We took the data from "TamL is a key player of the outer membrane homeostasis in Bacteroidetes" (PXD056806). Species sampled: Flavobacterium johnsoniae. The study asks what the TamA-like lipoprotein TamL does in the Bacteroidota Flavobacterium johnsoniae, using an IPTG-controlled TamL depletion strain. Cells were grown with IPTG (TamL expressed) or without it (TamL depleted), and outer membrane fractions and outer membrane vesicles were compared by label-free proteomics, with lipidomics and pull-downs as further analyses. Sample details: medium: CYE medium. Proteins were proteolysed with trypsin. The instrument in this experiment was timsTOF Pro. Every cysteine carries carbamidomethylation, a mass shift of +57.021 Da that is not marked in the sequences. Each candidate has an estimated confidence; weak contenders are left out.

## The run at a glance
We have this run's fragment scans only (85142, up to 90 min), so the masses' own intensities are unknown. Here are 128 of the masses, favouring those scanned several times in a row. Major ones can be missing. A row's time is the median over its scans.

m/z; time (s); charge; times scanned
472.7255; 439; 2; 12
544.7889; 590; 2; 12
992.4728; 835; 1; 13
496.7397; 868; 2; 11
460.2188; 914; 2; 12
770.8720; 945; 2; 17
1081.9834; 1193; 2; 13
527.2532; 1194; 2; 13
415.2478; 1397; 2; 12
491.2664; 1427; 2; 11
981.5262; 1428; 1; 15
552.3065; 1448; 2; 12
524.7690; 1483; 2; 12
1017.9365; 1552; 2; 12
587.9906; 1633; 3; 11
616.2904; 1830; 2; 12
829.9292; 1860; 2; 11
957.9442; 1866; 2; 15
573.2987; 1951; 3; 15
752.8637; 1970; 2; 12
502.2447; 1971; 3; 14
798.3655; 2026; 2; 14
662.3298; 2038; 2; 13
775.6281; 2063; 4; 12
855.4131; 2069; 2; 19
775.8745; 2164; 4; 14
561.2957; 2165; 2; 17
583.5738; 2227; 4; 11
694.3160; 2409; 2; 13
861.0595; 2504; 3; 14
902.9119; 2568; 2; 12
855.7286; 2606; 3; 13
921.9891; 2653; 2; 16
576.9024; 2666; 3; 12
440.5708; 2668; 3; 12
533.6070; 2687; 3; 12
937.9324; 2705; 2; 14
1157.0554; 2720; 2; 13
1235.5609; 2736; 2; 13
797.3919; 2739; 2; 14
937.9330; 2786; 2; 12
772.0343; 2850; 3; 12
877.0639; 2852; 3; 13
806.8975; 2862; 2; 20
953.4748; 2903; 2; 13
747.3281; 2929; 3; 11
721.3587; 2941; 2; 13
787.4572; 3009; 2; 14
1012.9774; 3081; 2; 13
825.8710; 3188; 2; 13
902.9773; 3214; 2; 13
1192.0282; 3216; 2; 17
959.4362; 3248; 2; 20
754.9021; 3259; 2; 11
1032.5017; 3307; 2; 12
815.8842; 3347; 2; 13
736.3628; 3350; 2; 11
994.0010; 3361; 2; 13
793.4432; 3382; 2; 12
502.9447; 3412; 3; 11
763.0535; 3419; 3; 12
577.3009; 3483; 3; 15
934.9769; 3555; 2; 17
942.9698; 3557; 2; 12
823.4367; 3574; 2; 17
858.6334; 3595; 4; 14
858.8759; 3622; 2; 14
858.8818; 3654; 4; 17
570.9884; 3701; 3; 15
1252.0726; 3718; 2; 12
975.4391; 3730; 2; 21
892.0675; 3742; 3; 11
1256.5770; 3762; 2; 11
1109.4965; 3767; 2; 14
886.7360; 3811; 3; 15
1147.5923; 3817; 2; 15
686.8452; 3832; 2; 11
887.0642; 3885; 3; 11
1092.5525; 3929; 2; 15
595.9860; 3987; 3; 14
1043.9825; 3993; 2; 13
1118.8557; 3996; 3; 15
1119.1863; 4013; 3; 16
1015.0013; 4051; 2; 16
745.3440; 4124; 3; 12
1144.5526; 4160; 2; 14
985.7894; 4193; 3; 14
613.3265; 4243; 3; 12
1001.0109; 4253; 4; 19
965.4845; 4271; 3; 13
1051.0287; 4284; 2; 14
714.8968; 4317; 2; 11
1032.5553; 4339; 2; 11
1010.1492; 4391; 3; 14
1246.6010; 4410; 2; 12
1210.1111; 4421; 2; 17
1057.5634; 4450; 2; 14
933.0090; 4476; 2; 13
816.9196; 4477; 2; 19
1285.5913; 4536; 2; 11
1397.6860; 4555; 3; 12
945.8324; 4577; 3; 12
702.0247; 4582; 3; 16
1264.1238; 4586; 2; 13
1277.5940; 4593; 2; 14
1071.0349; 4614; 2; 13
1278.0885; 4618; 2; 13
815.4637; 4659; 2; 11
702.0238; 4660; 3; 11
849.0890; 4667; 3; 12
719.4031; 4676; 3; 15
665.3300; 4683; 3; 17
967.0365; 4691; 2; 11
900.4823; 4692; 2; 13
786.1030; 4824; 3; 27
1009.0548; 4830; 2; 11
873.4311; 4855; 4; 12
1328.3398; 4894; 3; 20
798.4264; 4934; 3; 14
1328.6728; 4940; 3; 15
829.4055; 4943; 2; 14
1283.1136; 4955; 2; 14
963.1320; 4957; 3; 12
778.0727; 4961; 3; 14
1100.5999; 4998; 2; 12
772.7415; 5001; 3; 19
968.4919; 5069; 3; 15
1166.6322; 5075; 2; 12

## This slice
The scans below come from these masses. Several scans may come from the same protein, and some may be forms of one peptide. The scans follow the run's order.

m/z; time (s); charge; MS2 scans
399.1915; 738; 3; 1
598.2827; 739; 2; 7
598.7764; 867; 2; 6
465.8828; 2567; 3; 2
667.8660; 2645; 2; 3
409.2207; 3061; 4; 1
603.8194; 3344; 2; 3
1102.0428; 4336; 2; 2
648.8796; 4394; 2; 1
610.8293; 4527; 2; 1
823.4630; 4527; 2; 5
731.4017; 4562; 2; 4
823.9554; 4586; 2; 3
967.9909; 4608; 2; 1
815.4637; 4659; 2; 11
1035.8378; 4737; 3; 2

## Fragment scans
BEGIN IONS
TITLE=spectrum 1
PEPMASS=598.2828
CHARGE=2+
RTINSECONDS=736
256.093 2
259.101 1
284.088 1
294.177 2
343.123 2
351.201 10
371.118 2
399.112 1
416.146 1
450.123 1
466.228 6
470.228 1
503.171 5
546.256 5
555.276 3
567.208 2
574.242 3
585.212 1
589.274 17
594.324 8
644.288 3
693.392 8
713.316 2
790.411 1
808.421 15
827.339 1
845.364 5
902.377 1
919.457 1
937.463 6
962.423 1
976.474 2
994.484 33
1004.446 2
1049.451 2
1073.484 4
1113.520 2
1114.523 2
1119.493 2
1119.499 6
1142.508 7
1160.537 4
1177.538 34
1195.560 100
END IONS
Assigned peaks: b3 = 259.101 | y2 = 294.177 | y3 = 351.201 | b4-NH3 = 371.118 | y4 = 466.228 | b5 = 503.171 | y10-NH3^2+ = 546.256 | b6-NH3 = 585.212 | precursor-H2O^2+ = 589.274 | y5 = 594.324 | y6 = 693.392 | b7-NH3 = 713.316 | y7-H2O = 790.411 | y7 = 808.421 | b8-H2O = 827.339 | b8 = 845.364 | b9 = 902.377 | y8-H2O = 919.457 | y8 = 937.463 | y9-H2O = 976.474 | y9 = 994.484 | b10 = 1049.451 | precursor = 1195.560
ID: SNGEDVKDGFK (confidence 99%)
Source protein: Outer membrane protein beta-barrel domain-containing protein (Fjoh_0125, A5FNR0)

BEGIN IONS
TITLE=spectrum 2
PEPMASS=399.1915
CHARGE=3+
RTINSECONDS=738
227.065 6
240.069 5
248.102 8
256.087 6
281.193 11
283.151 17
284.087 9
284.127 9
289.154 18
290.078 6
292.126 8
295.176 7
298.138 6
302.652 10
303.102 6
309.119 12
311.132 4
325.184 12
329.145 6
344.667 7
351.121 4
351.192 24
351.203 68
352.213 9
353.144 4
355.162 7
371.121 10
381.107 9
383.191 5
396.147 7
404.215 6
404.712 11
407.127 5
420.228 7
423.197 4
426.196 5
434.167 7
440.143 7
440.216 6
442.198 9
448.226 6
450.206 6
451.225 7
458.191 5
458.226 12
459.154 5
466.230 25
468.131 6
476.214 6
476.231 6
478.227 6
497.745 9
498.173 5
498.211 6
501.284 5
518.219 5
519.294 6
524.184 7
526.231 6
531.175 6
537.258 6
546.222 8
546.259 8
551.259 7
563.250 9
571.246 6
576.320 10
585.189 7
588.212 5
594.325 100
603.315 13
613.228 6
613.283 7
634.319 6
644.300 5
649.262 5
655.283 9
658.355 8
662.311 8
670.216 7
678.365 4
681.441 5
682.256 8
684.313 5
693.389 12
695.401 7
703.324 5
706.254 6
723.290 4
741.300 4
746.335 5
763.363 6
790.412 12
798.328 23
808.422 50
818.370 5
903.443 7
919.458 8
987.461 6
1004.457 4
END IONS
The same neutral mass as scan 1, in a different charge state and at about the same time. Recurring here: that scan's y3, y4, y5, y6 and y7.
Assigned peaks: y5-NH3^2+ = 289.154 | y3 = 351.203 | b4-NH3 = 371.121 | y7^2+ = 404.712 | internal DVKD = 458.226 | y4 = 466.230 | y9^2+ = 497.745 | y10-NH3^2+ = 546.259 | y5-H2O = 576.320 | y5 = 594.325 | y6 = 693.389 | y7-H2O = 790.412 | y7 = 808.422 | y8-H2O = 919.458
ID: SNGEDVKDGFK (confidence 99%)
Source protein: Outer membrane protein beta-barrel domain-containing protein (Fjoh_0125, A5FNR0)

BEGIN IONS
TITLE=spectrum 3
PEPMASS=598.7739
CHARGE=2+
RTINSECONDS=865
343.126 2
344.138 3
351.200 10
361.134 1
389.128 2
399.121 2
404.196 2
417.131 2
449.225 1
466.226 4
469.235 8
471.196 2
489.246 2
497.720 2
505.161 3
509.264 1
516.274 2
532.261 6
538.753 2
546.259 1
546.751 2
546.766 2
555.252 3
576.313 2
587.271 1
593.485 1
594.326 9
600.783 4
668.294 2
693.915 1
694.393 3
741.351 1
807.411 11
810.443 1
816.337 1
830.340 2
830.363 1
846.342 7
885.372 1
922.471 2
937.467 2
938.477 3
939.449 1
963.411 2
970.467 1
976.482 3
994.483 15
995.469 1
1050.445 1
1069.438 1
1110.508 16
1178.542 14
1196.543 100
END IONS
Against scan 2, this peptide measures about 0.98 Da heavier. The peaks in common include that scan's y3, y4 and y5.
Assigned peaks: y3 = 351.200 | a4 = 361.134 | b4 = 389.128 | y4 = 466.226 | y8^2+ = 469.235 | y10-H2O^2+ = 546.259 | y10-NH3^2+ = 546.751 | y10^2+ = 555.252 | y5-H2O = 576.313 | y5 = 594.326 | b8 = 846.342 | b9-H2O = 885.372 | y8 = 937.467 | y9-H2O = 976.482 | y9 = 994.483 | b10 = 1050.445 | precursor = 1196.543
ID: SN[Deamidated]GEDVKDGFK (confidence 98%)
Source protein: Outer membrane protein beta-barrel domain-containing protein (Fjoh_0125, A5FNR0)

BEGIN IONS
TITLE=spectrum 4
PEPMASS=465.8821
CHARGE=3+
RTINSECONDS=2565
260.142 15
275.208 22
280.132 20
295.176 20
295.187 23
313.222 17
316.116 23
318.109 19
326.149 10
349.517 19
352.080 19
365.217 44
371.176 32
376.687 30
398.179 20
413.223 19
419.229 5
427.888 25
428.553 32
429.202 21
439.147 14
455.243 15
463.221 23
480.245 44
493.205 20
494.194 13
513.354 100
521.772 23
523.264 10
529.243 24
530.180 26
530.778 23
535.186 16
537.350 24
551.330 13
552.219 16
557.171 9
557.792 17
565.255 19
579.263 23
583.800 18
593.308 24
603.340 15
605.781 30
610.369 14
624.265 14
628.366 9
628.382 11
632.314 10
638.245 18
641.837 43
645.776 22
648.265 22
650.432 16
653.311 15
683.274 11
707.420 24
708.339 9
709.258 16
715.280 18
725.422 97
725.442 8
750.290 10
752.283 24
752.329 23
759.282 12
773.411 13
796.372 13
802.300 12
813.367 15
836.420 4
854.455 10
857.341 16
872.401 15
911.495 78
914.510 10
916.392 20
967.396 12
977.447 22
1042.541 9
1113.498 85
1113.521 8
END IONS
Assigned peaks: y3 = 365.217 | y4-NH3 = 463.221 | y4 = 480.245 | b5-H2O = 565.255 | y10^2+ = 605.781 | y7 = 813.367 | b8 = 916.392 | y9 = 1113.498
ID: ANPHYGEFDAFK (confidence 90%)
Source protein: Iron complex transport system substrate-binding protein (SAMN05444388_10364, A0A1M5KHX9)

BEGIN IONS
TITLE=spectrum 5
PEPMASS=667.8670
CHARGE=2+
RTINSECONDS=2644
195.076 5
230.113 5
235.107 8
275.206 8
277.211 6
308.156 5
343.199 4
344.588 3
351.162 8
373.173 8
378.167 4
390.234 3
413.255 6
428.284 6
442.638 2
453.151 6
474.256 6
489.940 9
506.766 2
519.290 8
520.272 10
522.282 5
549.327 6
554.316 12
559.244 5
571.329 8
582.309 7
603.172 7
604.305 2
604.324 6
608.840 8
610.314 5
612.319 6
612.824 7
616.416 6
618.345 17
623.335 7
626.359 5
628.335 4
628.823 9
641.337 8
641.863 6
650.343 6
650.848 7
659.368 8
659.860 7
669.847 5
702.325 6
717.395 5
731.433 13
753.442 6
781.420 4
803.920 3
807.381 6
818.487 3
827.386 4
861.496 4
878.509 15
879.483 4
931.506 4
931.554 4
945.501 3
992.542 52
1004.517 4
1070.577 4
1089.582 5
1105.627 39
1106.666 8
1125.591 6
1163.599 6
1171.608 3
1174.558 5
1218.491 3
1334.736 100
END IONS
Assigned peaks: b2 = 230.113 | y2 = 275.206 | b3 = 343.199 | internal EDK = 373.173 | y3 = 390.234 | b5 = 604.305 | y10-NH3^2+ = 608.840 | y5 = 618.345 | precursor-NH3^2+ = 659.368 | b6 = 717.395 | y6 = 731.433 | y7 = 878.509 | b8 = 945.501 | y8 = 992.542 | y9 = 1105.627 | b10-NH3 = 1171.608 | precursor = 1334.736
ID: TQINFIVEDKK (confidence 99%)
Source protein: Pyrimidine operon attenuation protein / uracil phosphoribosyltransferase (SAMN05444388_10216, A0A1M5IAZ9)

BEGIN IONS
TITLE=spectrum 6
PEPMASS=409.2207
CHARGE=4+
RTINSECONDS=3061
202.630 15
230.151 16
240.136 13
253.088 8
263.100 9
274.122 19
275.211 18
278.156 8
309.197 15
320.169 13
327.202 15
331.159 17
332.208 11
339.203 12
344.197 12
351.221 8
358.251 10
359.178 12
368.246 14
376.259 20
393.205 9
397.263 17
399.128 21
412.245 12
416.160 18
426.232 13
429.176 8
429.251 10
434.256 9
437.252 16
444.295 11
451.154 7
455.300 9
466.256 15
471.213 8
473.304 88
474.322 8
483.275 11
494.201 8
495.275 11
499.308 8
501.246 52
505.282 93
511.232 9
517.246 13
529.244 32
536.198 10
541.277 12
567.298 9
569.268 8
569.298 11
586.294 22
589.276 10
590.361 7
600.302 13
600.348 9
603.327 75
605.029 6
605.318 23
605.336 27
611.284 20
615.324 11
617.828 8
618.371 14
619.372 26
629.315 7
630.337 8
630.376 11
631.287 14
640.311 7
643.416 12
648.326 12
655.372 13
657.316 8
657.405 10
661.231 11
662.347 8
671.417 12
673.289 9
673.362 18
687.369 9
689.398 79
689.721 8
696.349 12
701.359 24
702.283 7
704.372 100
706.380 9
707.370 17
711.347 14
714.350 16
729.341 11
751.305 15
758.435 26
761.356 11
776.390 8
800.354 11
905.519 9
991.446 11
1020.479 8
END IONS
Assigned peaks: y2 = 275.211 | y3-H2O = 358.251 | y3 = 376.259 | b3 = 416.160 | y4-H2O = 455.300 | y4 = 473.304 | y9-NH3^2+ = 495.275 | a4 = 501.246 | b4-H2O = 511.232 | b4 = 529.244 | y6 = 643.416 | b6-H2O = 711.347 | y7 = 758.435 | y8 = 905.519 | b8 = 991.446
ID: YDHLVTFDGLPTKK (confidence 99%)
Source protein: HAD-superfamily hydrolase, subfamily IA, variant 3 (Fjoh_0350, A5FN28)

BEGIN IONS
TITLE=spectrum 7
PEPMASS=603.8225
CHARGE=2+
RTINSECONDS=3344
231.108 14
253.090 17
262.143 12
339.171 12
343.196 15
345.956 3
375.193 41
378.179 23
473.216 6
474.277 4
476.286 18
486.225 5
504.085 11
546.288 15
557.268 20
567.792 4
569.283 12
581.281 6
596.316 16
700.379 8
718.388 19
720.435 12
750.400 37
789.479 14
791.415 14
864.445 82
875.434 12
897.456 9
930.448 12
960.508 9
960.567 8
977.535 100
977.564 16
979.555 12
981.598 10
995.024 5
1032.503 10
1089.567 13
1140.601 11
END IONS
Relative to scan 5, this peptide measures about 128.09 Da lighter. Shared peaks include scan 5's b3. Shifted by that mass: scan 5's y3 to 262.143 (y2 here), y8 to 864.445 (y7 here), y9 to 977.535 (y8 here).
Assigned peaks: y2 = 262.143 | b3 = 343.196 | y4-NH3 = 473.216 | b6-NH3 = 700.379 | y6 = 750.400 | y7 = 864.445 | y8-NH3 = 960.508 | y8 = 977.535
ID: TQINFIVEDK (confidence 90%)
Source protein: Pyrimidine operon attenuation protein / uracil phosphoribosyltransferase (SAMN05444388_10216, A0A1M5IAZ9)

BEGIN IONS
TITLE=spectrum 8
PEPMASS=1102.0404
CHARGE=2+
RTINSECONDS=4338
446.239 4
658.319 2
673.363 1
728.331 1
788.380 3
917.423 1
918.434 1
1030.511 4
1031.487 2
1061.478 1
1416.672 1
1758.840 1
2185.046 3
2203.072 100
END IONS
Assigned peaks: b4 = 446.239 | b6 = 658.319 | y6 = 673.363 | y7 = 788.380 | y8 = 917.423 | y8 M+1 = 918.434 | y9 = 1030.511 | precursor = 2203.072
ID: LGFQPDECLIIEDNQNGIK (confidence 90%)
Source protein: HAD-superfamily hydrolase, subfamily IA, variant 3 (Fjoh_0350, A5FN28)

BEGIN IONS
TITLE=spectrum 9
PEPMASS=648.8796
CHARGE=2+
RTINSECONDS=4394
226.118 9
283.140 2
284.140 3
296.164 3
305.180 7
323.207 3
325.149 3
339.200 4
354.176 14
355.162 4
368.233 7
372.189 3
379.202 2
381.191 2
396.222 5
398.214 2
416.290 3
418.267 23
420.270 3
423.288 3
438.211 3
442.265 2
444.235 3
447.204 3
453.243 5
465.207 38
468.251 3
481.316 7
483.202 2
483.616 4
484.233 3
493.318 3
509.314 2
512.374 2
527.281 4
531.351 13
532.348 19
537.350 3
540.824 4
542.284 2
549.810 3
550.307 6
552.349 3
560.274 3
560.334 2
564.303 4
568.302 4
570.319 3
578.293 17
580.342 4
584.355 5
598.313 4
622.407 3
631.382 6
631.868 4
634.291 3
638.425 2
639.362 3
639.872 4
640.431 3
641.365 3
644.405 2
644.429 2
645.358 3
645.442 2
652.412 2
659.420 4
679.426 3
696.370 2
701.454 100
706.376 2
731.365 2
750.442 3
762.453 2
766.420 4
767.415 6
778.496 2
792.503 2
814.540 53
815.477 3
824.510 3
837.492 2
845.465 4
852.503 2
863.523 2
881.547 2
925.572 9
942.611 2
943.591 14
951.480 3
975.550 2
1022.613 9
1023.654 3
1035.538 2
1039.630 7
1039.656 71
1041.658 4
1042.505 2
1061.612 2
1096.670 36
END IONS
Assigned peaks: internal PQ = 226.118 | internal GPQ = 283.140 | y3 = 305.180 | internal PQL = 339.200 | internal AGPQ = 354.176 | b4 = 355.162 | internal GPQL = 396.222 | y4 = 418.267 | b5-H2O = 465.207 | y5 = 531.351 | b6-H2O = 578.293 | y12^2+ = 584.355 | precursor-H2O^2+ = 639.872 | y6 = 644.429 | y7 = 701.454 | b8 = 766.420 | y8 = 814.540 | y9-NH3 = 925.572 | y9 = 942.611 | b10-NH3 = 975.550 | y10-NH3 = 1022.613 | y10 = 1039.656 | b11-H2O = 1061.612 | y11 = 1096.670
ID: EAGPQLGILLSAK (confidence 95%); EAGPQIGILLSAK (confidence 5%)
Source protein: Outer membrane protein beta-barrel domain-containing protein (Fjoh_0125, A5FNR0)

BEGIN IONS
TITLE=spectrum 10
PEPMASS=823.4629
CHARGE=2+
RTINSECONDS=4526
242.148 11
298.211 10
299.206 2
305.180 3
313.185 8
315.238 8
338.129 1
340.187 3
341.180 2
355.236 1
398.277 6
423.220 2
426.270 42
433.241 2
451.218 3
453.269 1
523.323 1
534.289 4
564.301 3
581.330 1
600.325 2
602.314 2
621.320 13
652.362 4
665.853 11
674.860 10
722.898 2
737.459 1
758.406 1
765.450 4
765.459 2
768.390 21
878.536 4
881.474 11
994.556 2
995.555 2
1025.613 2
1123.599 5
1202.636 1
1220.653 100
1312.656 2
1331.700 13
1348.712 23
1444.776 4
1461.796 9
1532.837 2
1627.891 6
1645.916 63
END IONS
Assigned peaks: internal IQ = 242.148 | b3 = 298.211 | y3 = 305.180 | internal AIQ = 313.185 | internal PEL = 340.187 | a4 = 398.277 | b4 = 426.270 | y4 = 433.241 | internal PELL = 453.269 | b5 = 523.323 | y5 = 534.289 | y11-NH3^2+ = 602.314 | y6 = 621.320 | b6 = 652.362 | y12-H2O^2+ = 665.853 | y12^2+ = 674.860 | a7 = 737.459 | y14-NH3^2+ = 758.406 | b7 = 765.450 | y7 = 768.390 | b8 = 878.536 | y8 = 881.474 | y9 = 994.556 | b9 = 1025.613 | y10 = 1123.599 | y11-H2O = 1202.636 | y11 = 1220.653 | y12 = 1348.712 | y13-NH3 = 1444.776 | y13 = 1461.796 | y14 = 1532.837 | precursor = 1645.916
ID: LAIQPELLFSTQGTK (confidence 99%)
Source protein: Outer membrane protein beta-barrel domain-containing protein (Fjoh_0125, A5FNR0)

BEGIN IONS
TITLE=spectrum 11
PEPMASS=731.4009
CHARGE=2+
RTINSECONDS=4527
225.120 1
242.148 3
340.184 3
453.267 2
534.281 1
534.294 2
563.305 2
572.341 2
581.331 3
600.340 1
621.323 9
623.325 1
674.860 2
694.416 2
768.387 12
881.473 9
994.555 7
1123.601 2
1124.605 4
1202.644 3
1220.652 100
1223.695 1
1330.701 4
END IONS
Compared with scan 10, the neutral mass is about 184.12 Da lighter. The peaks in common include scan 10's y5, y6, y7, y8, y9, y10, y11 and y12^2+. Moved by the same mass: that scan's b4 to 242.148 (b2 here), b7 to 581.331 (b5 here), b8 to 694.416 (b6 here).
Assigned peaks: b2-NH3 = 225.120 | b2 = 242.148 | internal PEL = 340.184 | y5 = 534.294 | b5 = 581.331 | internal PELLF = 600.340 | y6 = 621.323 | y12^2+ = 674.860 | b6 = 694.416 | y7 = 768.387 | y8 = 881.473 | y9 = 994.555 | y10 = 1123.601 | y11-H2O = 1202.644 | y11 = 1220.652 | y12-H2O = 1330.701
ID: IQPELLFSTQGTK (confidence 99%)
Source protein: Outer membrane protein beta-barrel domain-containing protein (Fjoh_0125, A5FNR0)

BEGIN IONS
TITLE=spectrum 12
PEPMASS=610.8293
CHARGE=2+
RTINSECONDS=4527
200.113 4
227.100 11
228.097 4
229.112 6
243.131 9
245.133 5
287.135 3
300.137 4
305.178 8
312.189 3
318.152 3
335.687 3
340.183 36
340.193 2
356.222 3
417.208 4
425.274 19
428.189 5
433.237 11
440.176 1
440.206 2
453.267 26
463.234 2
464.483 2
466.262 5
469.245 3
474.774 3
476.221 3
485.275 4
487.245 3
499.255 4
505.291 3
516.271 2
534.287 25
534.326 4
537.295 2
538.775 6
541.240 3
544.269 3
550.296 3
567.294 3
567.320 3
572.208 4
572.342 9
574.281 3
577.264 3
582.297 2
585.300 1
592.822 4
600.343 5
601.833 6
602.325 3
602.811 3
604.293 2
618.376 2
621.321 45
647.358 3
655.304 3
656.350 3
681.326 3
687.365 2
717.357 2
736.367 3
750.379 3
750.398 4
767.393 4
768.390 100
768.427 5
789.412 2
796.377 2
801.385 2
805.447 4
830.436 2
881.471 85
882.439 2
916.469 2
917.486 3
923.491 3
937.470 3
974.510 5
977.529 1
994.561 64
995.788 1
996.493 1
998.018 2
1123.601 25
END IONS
Against scan 11, this peptide measures about 241.14 Da lighter. Shared peaks include that scan's y5, y6, y7, y8, y9 and y10. Moved by the same mass: scan 11's b5 to 340.183 (b3 here), b6 to 453.267 (b4 here).
Assigned peaks: b2 = 227.100 | internal EL = 243.131 | internal TQG = 287.135 | y3 = 305.178 | a3 = 312.189 | b3 = 340.183 | a4 = 425.274 | y4 = 433.237 | b4 = 453.267 | y5-H2O = 516.271 | y5 = 534.287 | a5 = 572.342 | b5 = 600.343 | precursor-H2O^2+ = 601.833 | precursor-NH3^2+ = 602.325 | y6-NH3 = 604.293 | y6 = 621.321 | b6 = 687.365 | y7-H2O = 750.379 | y7 = 768.390 | y8 = 881.471 | b8 = 916.469 | y9-NH3 = 977.529 | y9 = 994.561 | y10 = 1123.601
ID: PELLFSTQGTK (confidence 99%)
Source protein: Outer membrane protein beta-barrel domain-containing protein (Fjoh_0125, A5FNR0)

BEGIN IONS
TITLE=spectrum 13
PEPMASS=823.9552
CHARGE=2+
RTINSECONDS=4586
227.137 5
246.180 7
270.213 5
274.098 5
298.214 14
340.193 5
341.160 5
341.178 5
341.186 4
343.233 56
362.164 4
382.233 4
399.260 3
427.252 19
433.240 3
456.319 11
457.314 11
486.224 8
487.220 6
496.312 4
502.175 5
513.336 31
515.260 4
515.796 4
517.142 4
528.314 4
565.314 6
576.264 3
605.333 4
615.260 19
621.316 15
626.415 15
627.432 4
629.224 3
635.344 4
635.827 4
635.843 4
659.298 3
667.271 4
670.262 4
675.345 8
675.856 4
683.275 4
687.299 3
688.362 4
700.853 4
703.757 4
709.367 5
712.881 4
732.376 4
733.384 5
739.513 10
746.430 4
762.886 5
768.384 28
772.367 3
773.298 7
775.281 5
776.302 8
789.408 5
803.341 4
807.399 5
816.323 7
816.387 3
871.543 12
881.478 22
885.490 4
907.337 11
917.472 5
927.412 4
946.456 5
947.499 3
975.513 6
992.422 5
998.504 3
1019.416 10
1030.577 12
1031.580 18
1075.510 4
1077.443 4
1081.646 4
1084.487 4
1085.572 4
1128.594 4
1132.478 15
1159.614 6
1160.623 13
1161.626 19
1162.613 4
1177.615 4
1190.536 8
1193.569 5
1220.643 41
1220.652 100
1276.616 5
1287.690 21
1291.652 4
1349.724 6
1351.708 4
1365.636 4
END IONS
Relative to scan 10, this peptide measures about 0.98 Da heavier. Recurring here: that scan's b3, y4, y6, y7, y8 and y11. Moved by the same mass, divided by the ion's charge: that scan's b4 to 427.252, y12^2+ to 675.345.
Assigned peaks: a3 = 270.213 | b3 = 298.214 | a4 = 399.260 | b4 = 427.252 | y4 = 433.240 | y6 = 621.316 | b6-H2O = 635.344 | y12^2+ = 675.345 | y7 = 768.384 | y8 = 881.478 | y11 = 1220.652
ID: LAIQ[Deamidated]PELLFSTQGTK (confidence 65%); another sequence or form (confidence 35%)
Source protein: Outer membrane protein beta-barrel domain-containing protein (Fjoh_0125, A5FNR0), if the peptide is right

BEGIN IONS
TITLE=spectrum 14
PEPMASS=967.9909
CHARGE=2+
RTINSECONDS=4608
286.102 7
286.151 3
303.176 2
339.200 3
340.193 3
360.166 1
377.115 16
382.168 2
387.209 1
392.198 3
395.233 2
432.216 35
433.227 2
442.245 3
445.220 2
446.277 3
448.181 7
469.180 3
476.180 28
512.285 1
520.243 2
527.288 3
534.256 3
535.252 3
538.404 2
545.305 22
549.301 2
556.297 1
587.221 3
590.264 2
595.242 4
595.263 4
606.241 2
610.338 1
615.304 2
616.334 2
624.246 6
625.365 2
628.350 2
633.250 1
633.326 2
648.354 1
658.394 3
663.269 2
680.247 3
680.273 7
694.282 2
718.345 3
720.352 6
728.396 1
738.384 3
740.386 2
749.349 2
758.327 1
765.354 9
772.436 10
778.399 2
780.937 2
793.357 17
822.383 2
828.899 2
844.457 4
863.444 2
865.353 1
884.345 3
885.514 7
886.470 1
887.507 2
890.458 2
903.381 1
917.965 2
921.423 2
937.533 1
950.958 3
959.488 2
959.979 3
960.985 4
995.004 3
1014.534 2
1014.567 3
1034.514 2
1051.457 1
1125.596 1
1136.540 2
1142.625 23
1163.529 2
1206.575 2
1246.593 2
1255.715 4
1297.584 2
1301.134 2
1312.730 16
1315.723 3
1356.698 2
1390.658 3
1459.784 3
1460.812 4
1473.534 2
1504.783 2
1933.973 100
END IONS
Assigned peaks: y2-NH3 = 286.151 | y2 = 303.176 | b3 = 377.115 | y3 = 432.216 | b4 = 476.180 | y4-H2O = 527.288 | y4 = 545.305 | y10^2+ = 628.350 | y11-NH3^2+ = 648.354 | y5 = 658.394 | b6 = 680.273 | y6 = 772.436 | b7 = 793.357 | y14^2+ = 844.457 | y7 = 885.514 | b8 = 921.423 | precursor-NH3^2+ = 959.488 | y8 = 1014.567 | y9-NH3 = 1125.596 | y9 = 1142.625 | b10 = 1163.529 | y10 = 1255.715 | y11 = 1312.730 | b12 = 1390.658 | y12 = 1459.784
ID: SCEVFGIQELNIIEQR (confidence 99%)
Source protein: tRNA (guanosine(18)-2'-O)-methyltransferase (trmH, A0A1M6WMH3)

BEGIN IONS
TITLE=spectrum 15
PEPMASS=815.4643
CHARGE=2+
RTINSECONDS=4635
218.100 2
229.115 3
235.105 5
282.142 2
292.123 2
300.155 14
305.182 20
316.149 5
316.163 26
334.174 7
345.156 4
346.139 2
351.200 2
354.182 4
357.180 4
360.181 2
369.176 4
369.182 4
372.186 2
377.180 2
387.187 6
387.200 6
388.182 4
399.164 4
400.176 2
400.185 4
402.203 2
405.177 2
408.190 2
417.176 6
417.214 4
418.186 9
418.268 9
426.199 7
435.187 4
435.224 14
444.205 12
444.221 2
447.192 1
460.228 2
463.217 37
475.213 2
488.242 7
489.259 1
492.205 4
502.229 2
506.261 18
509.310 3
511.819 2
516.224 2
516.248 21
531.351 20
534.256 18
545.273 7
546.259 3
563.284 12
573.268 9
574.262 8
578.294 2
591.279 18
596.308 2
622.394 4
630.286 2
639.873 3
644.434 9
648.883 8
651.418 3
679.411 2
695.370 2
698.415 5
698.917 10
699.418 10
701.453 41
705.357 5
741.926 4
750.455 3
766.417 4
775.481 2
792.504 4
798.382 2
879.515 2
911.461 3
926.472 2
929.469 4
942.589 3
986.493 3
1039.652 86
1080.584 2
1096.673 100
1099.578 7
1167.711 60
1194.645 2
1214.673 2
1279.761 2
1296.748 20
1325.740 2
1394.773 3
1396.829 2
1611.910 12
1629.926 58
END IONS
Against scan 9, this peptide measures about 333.17 Da heavier. The peaks in common include scan 9's y3, y4, y5, y6, y7, y9, y10 and y11. Shifted by that mass: scan 9's b8 to 1099.578 (b11 here).
Assigned peaks: b2 = 235.105 | internal VEA-H2O = 282.142 | internal VEA = 300.155 | y3 = 305.182 | internal SVE = 316.149 | b3-H2O = 316.163 | b3 = 334.174 | internal SVEA = 387.187 | y4 = 418.268 | a4 = 435.224 | b4 = 463.217 | a5 = 506.261 | internal PQLGI = 509.310 | y10-NH3^2+ = 511.819 | b5-H2O = 516.248 | y5 = 531.351 | b5 = 534.256 | a6 = 563.284 | b6-H2O = 573.268 | b6 = 591.279 | internal PQLGIL = 622.394 | y13-H2O^2+ = 639.873 | y6 = 644.434 | y13^2+ = 648.883 | y14^2+ = 698.415 | y7 = 701.453 | y15^2+ = 741.926 | b8-H2O = 798.382 | b9-H2O = 911.461 | b9 = 929.469 | y9 = 942.589 | b10 = 986.493 | y10 = 1039.652 | y11 = 1096.673 | b11 = 1099.578 | y12 = 1167.711 | b12-H2O = 1194.645 | y13 = 1296.748 | b13 = 1325.740 | b14-H2O = 1394.773 | precursor = 1629.926
ID: FSVEAGPQLGILLSAK (confidence 99%)
Source protein: Outer membrane protein beta-barrel domain-containing protein (Fjoh_0125, A5FNR0)

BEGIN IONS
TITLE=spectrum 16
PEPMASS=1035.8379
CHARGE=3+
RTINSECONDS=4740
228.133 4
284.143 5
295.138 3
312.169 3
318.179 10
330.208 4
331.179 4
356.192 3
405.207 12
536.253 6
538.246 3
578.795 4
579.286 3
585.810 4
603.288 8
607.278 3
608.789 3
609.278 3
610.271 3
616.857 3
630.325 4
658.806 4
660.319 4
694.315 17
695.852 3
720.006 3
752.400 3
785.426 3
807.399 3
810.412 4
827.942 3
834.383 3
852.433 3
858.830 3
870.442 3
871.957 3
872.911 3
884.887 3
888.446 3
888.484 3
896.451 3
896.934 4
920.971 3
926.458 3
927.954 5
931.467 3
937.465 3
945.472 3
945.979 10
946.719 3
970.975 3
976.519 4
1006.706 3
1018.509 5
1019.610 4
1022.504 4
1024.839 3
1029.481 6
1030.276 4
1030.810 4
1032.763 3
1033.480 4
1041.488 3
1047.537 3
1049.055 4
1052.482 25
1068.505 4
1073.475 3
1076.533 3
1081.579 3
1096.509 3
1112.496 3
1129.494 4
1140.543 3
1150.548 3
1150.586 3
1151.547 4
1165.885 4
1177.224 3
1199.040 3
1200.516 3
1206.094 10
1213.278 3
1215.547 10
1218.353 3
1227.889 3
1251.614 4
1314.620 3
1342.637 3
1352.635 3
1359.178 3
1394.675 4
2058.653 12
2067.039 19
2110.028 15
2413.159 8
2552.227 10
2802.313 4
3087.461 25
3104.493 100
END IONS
Assigned peaks: no ion series assigned
ID: unknown
Several fragments fit a peptide of similar m/z: LKEQMASMTANIASLNSVYGGMLSAMSNKG (3+), giving y3 = 318.179 | y4 = 405.207 | y5 = 536.253 | b5 = 630.325 | y7 = 694.315 | y8 = 807.399 | y11 = 1052.482 | y12 = 1215.547 | y13 = 1314.620 | b20 = 2110.028

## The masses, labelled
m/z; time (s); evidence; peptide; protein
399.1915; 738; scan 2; SNGEDVKDGFK; Outer membrane protein beta-barrel domain-containing protein (A5FNR0)
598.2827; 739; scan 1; SNGEDVKDGFK; Outer membrane protein beta-barrel domain-containing protein (A5FNR0)
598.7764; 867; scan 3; SN[Deamidated]GEDVKDGFK; Outer membrane protein beta-barrel domain-containing protein (A5FNR0)
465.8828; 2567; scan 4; ANPHYGEFDAFK; Iron complex transport system substrate-binding protein (A0A1M5KHX9)
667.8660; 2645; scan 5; TQINFIVEDKK; Pyrimidine operon attenuation protein / uracil phosphoribosyltransferase (A0A1M5IAZ9)
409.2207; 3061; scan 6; YDHLVTFDGLPTKK; HAD-superfamily hydrolase, subfamily IA, variant 3 (A5FN28)
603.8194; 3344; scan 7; TQINFIVEDK; Pyrimidine operon attenuation protein / uracil phosphoribosyltransferase (A0A1M5IAZ9)
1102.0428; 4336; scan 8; LGFQPDECLIIEDNQNGIK; HAD-superfamily hydrolase, subfamily IA, variant 3 (A5FN28)
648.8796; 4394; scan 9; EAGPQLGILLSAK; Outer membrane protein beta-barrel domain-containing protein (A5FNR0)
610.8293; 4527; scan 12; PELLFSTQGTK; Outer membrane protein beta-barrel domain-containing protein (A5FNR0)
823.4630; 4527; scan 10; LAIQPELLFSTQGTK; Outer membrane protein beta-barrel domain-containing protein (A5FNR0)
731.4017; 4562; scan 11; IQPELLFSTQGTK; Outer membrane protein beta-barrel domain-containing protein (A5FNR0)
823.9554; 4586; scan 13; LAIQ[Deamidated]PELLFSTQGTK (uncertain); Outer membrane protein beta-barrel domain-containing protein (A5FNR0), if the peptide is right
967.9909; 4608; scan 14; SCEVFGIQELNIIEQR; trmH
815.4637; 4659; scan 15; FSVEAGPQLGILLSAK; Outer membrane protein beta-barrel domain-containing protein (A5FNR0)
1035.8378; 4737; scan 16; no label; -

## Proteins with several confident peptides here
- Scans 1, 2, 3, 9, 10, 11, 12 and 15: 6 peptides of Outer membrane protein beta-barrel domain-containing protein (Fjoh_0125, A5FNR0). These scans cover residues 63-77 and 108-134 of its 194 residues. Scan 13 may belong here too.
- Scans 5 and 7: 2 peptides of Pyrimidine operon attenuation protein / uracil phosphoribosyltransferase (SAMN05444388_10216, A0A1M5IAZ9). These scans cover residues 138-148 of its 229 residues.
- Scans 6 and 8: 2 peptides of HAD-superfamily hydrolase, subfamily IA, variant 3 (Fjoh_0350, A5FN28). These scans cover residues 39-52 and 157-175 of its 208 residues.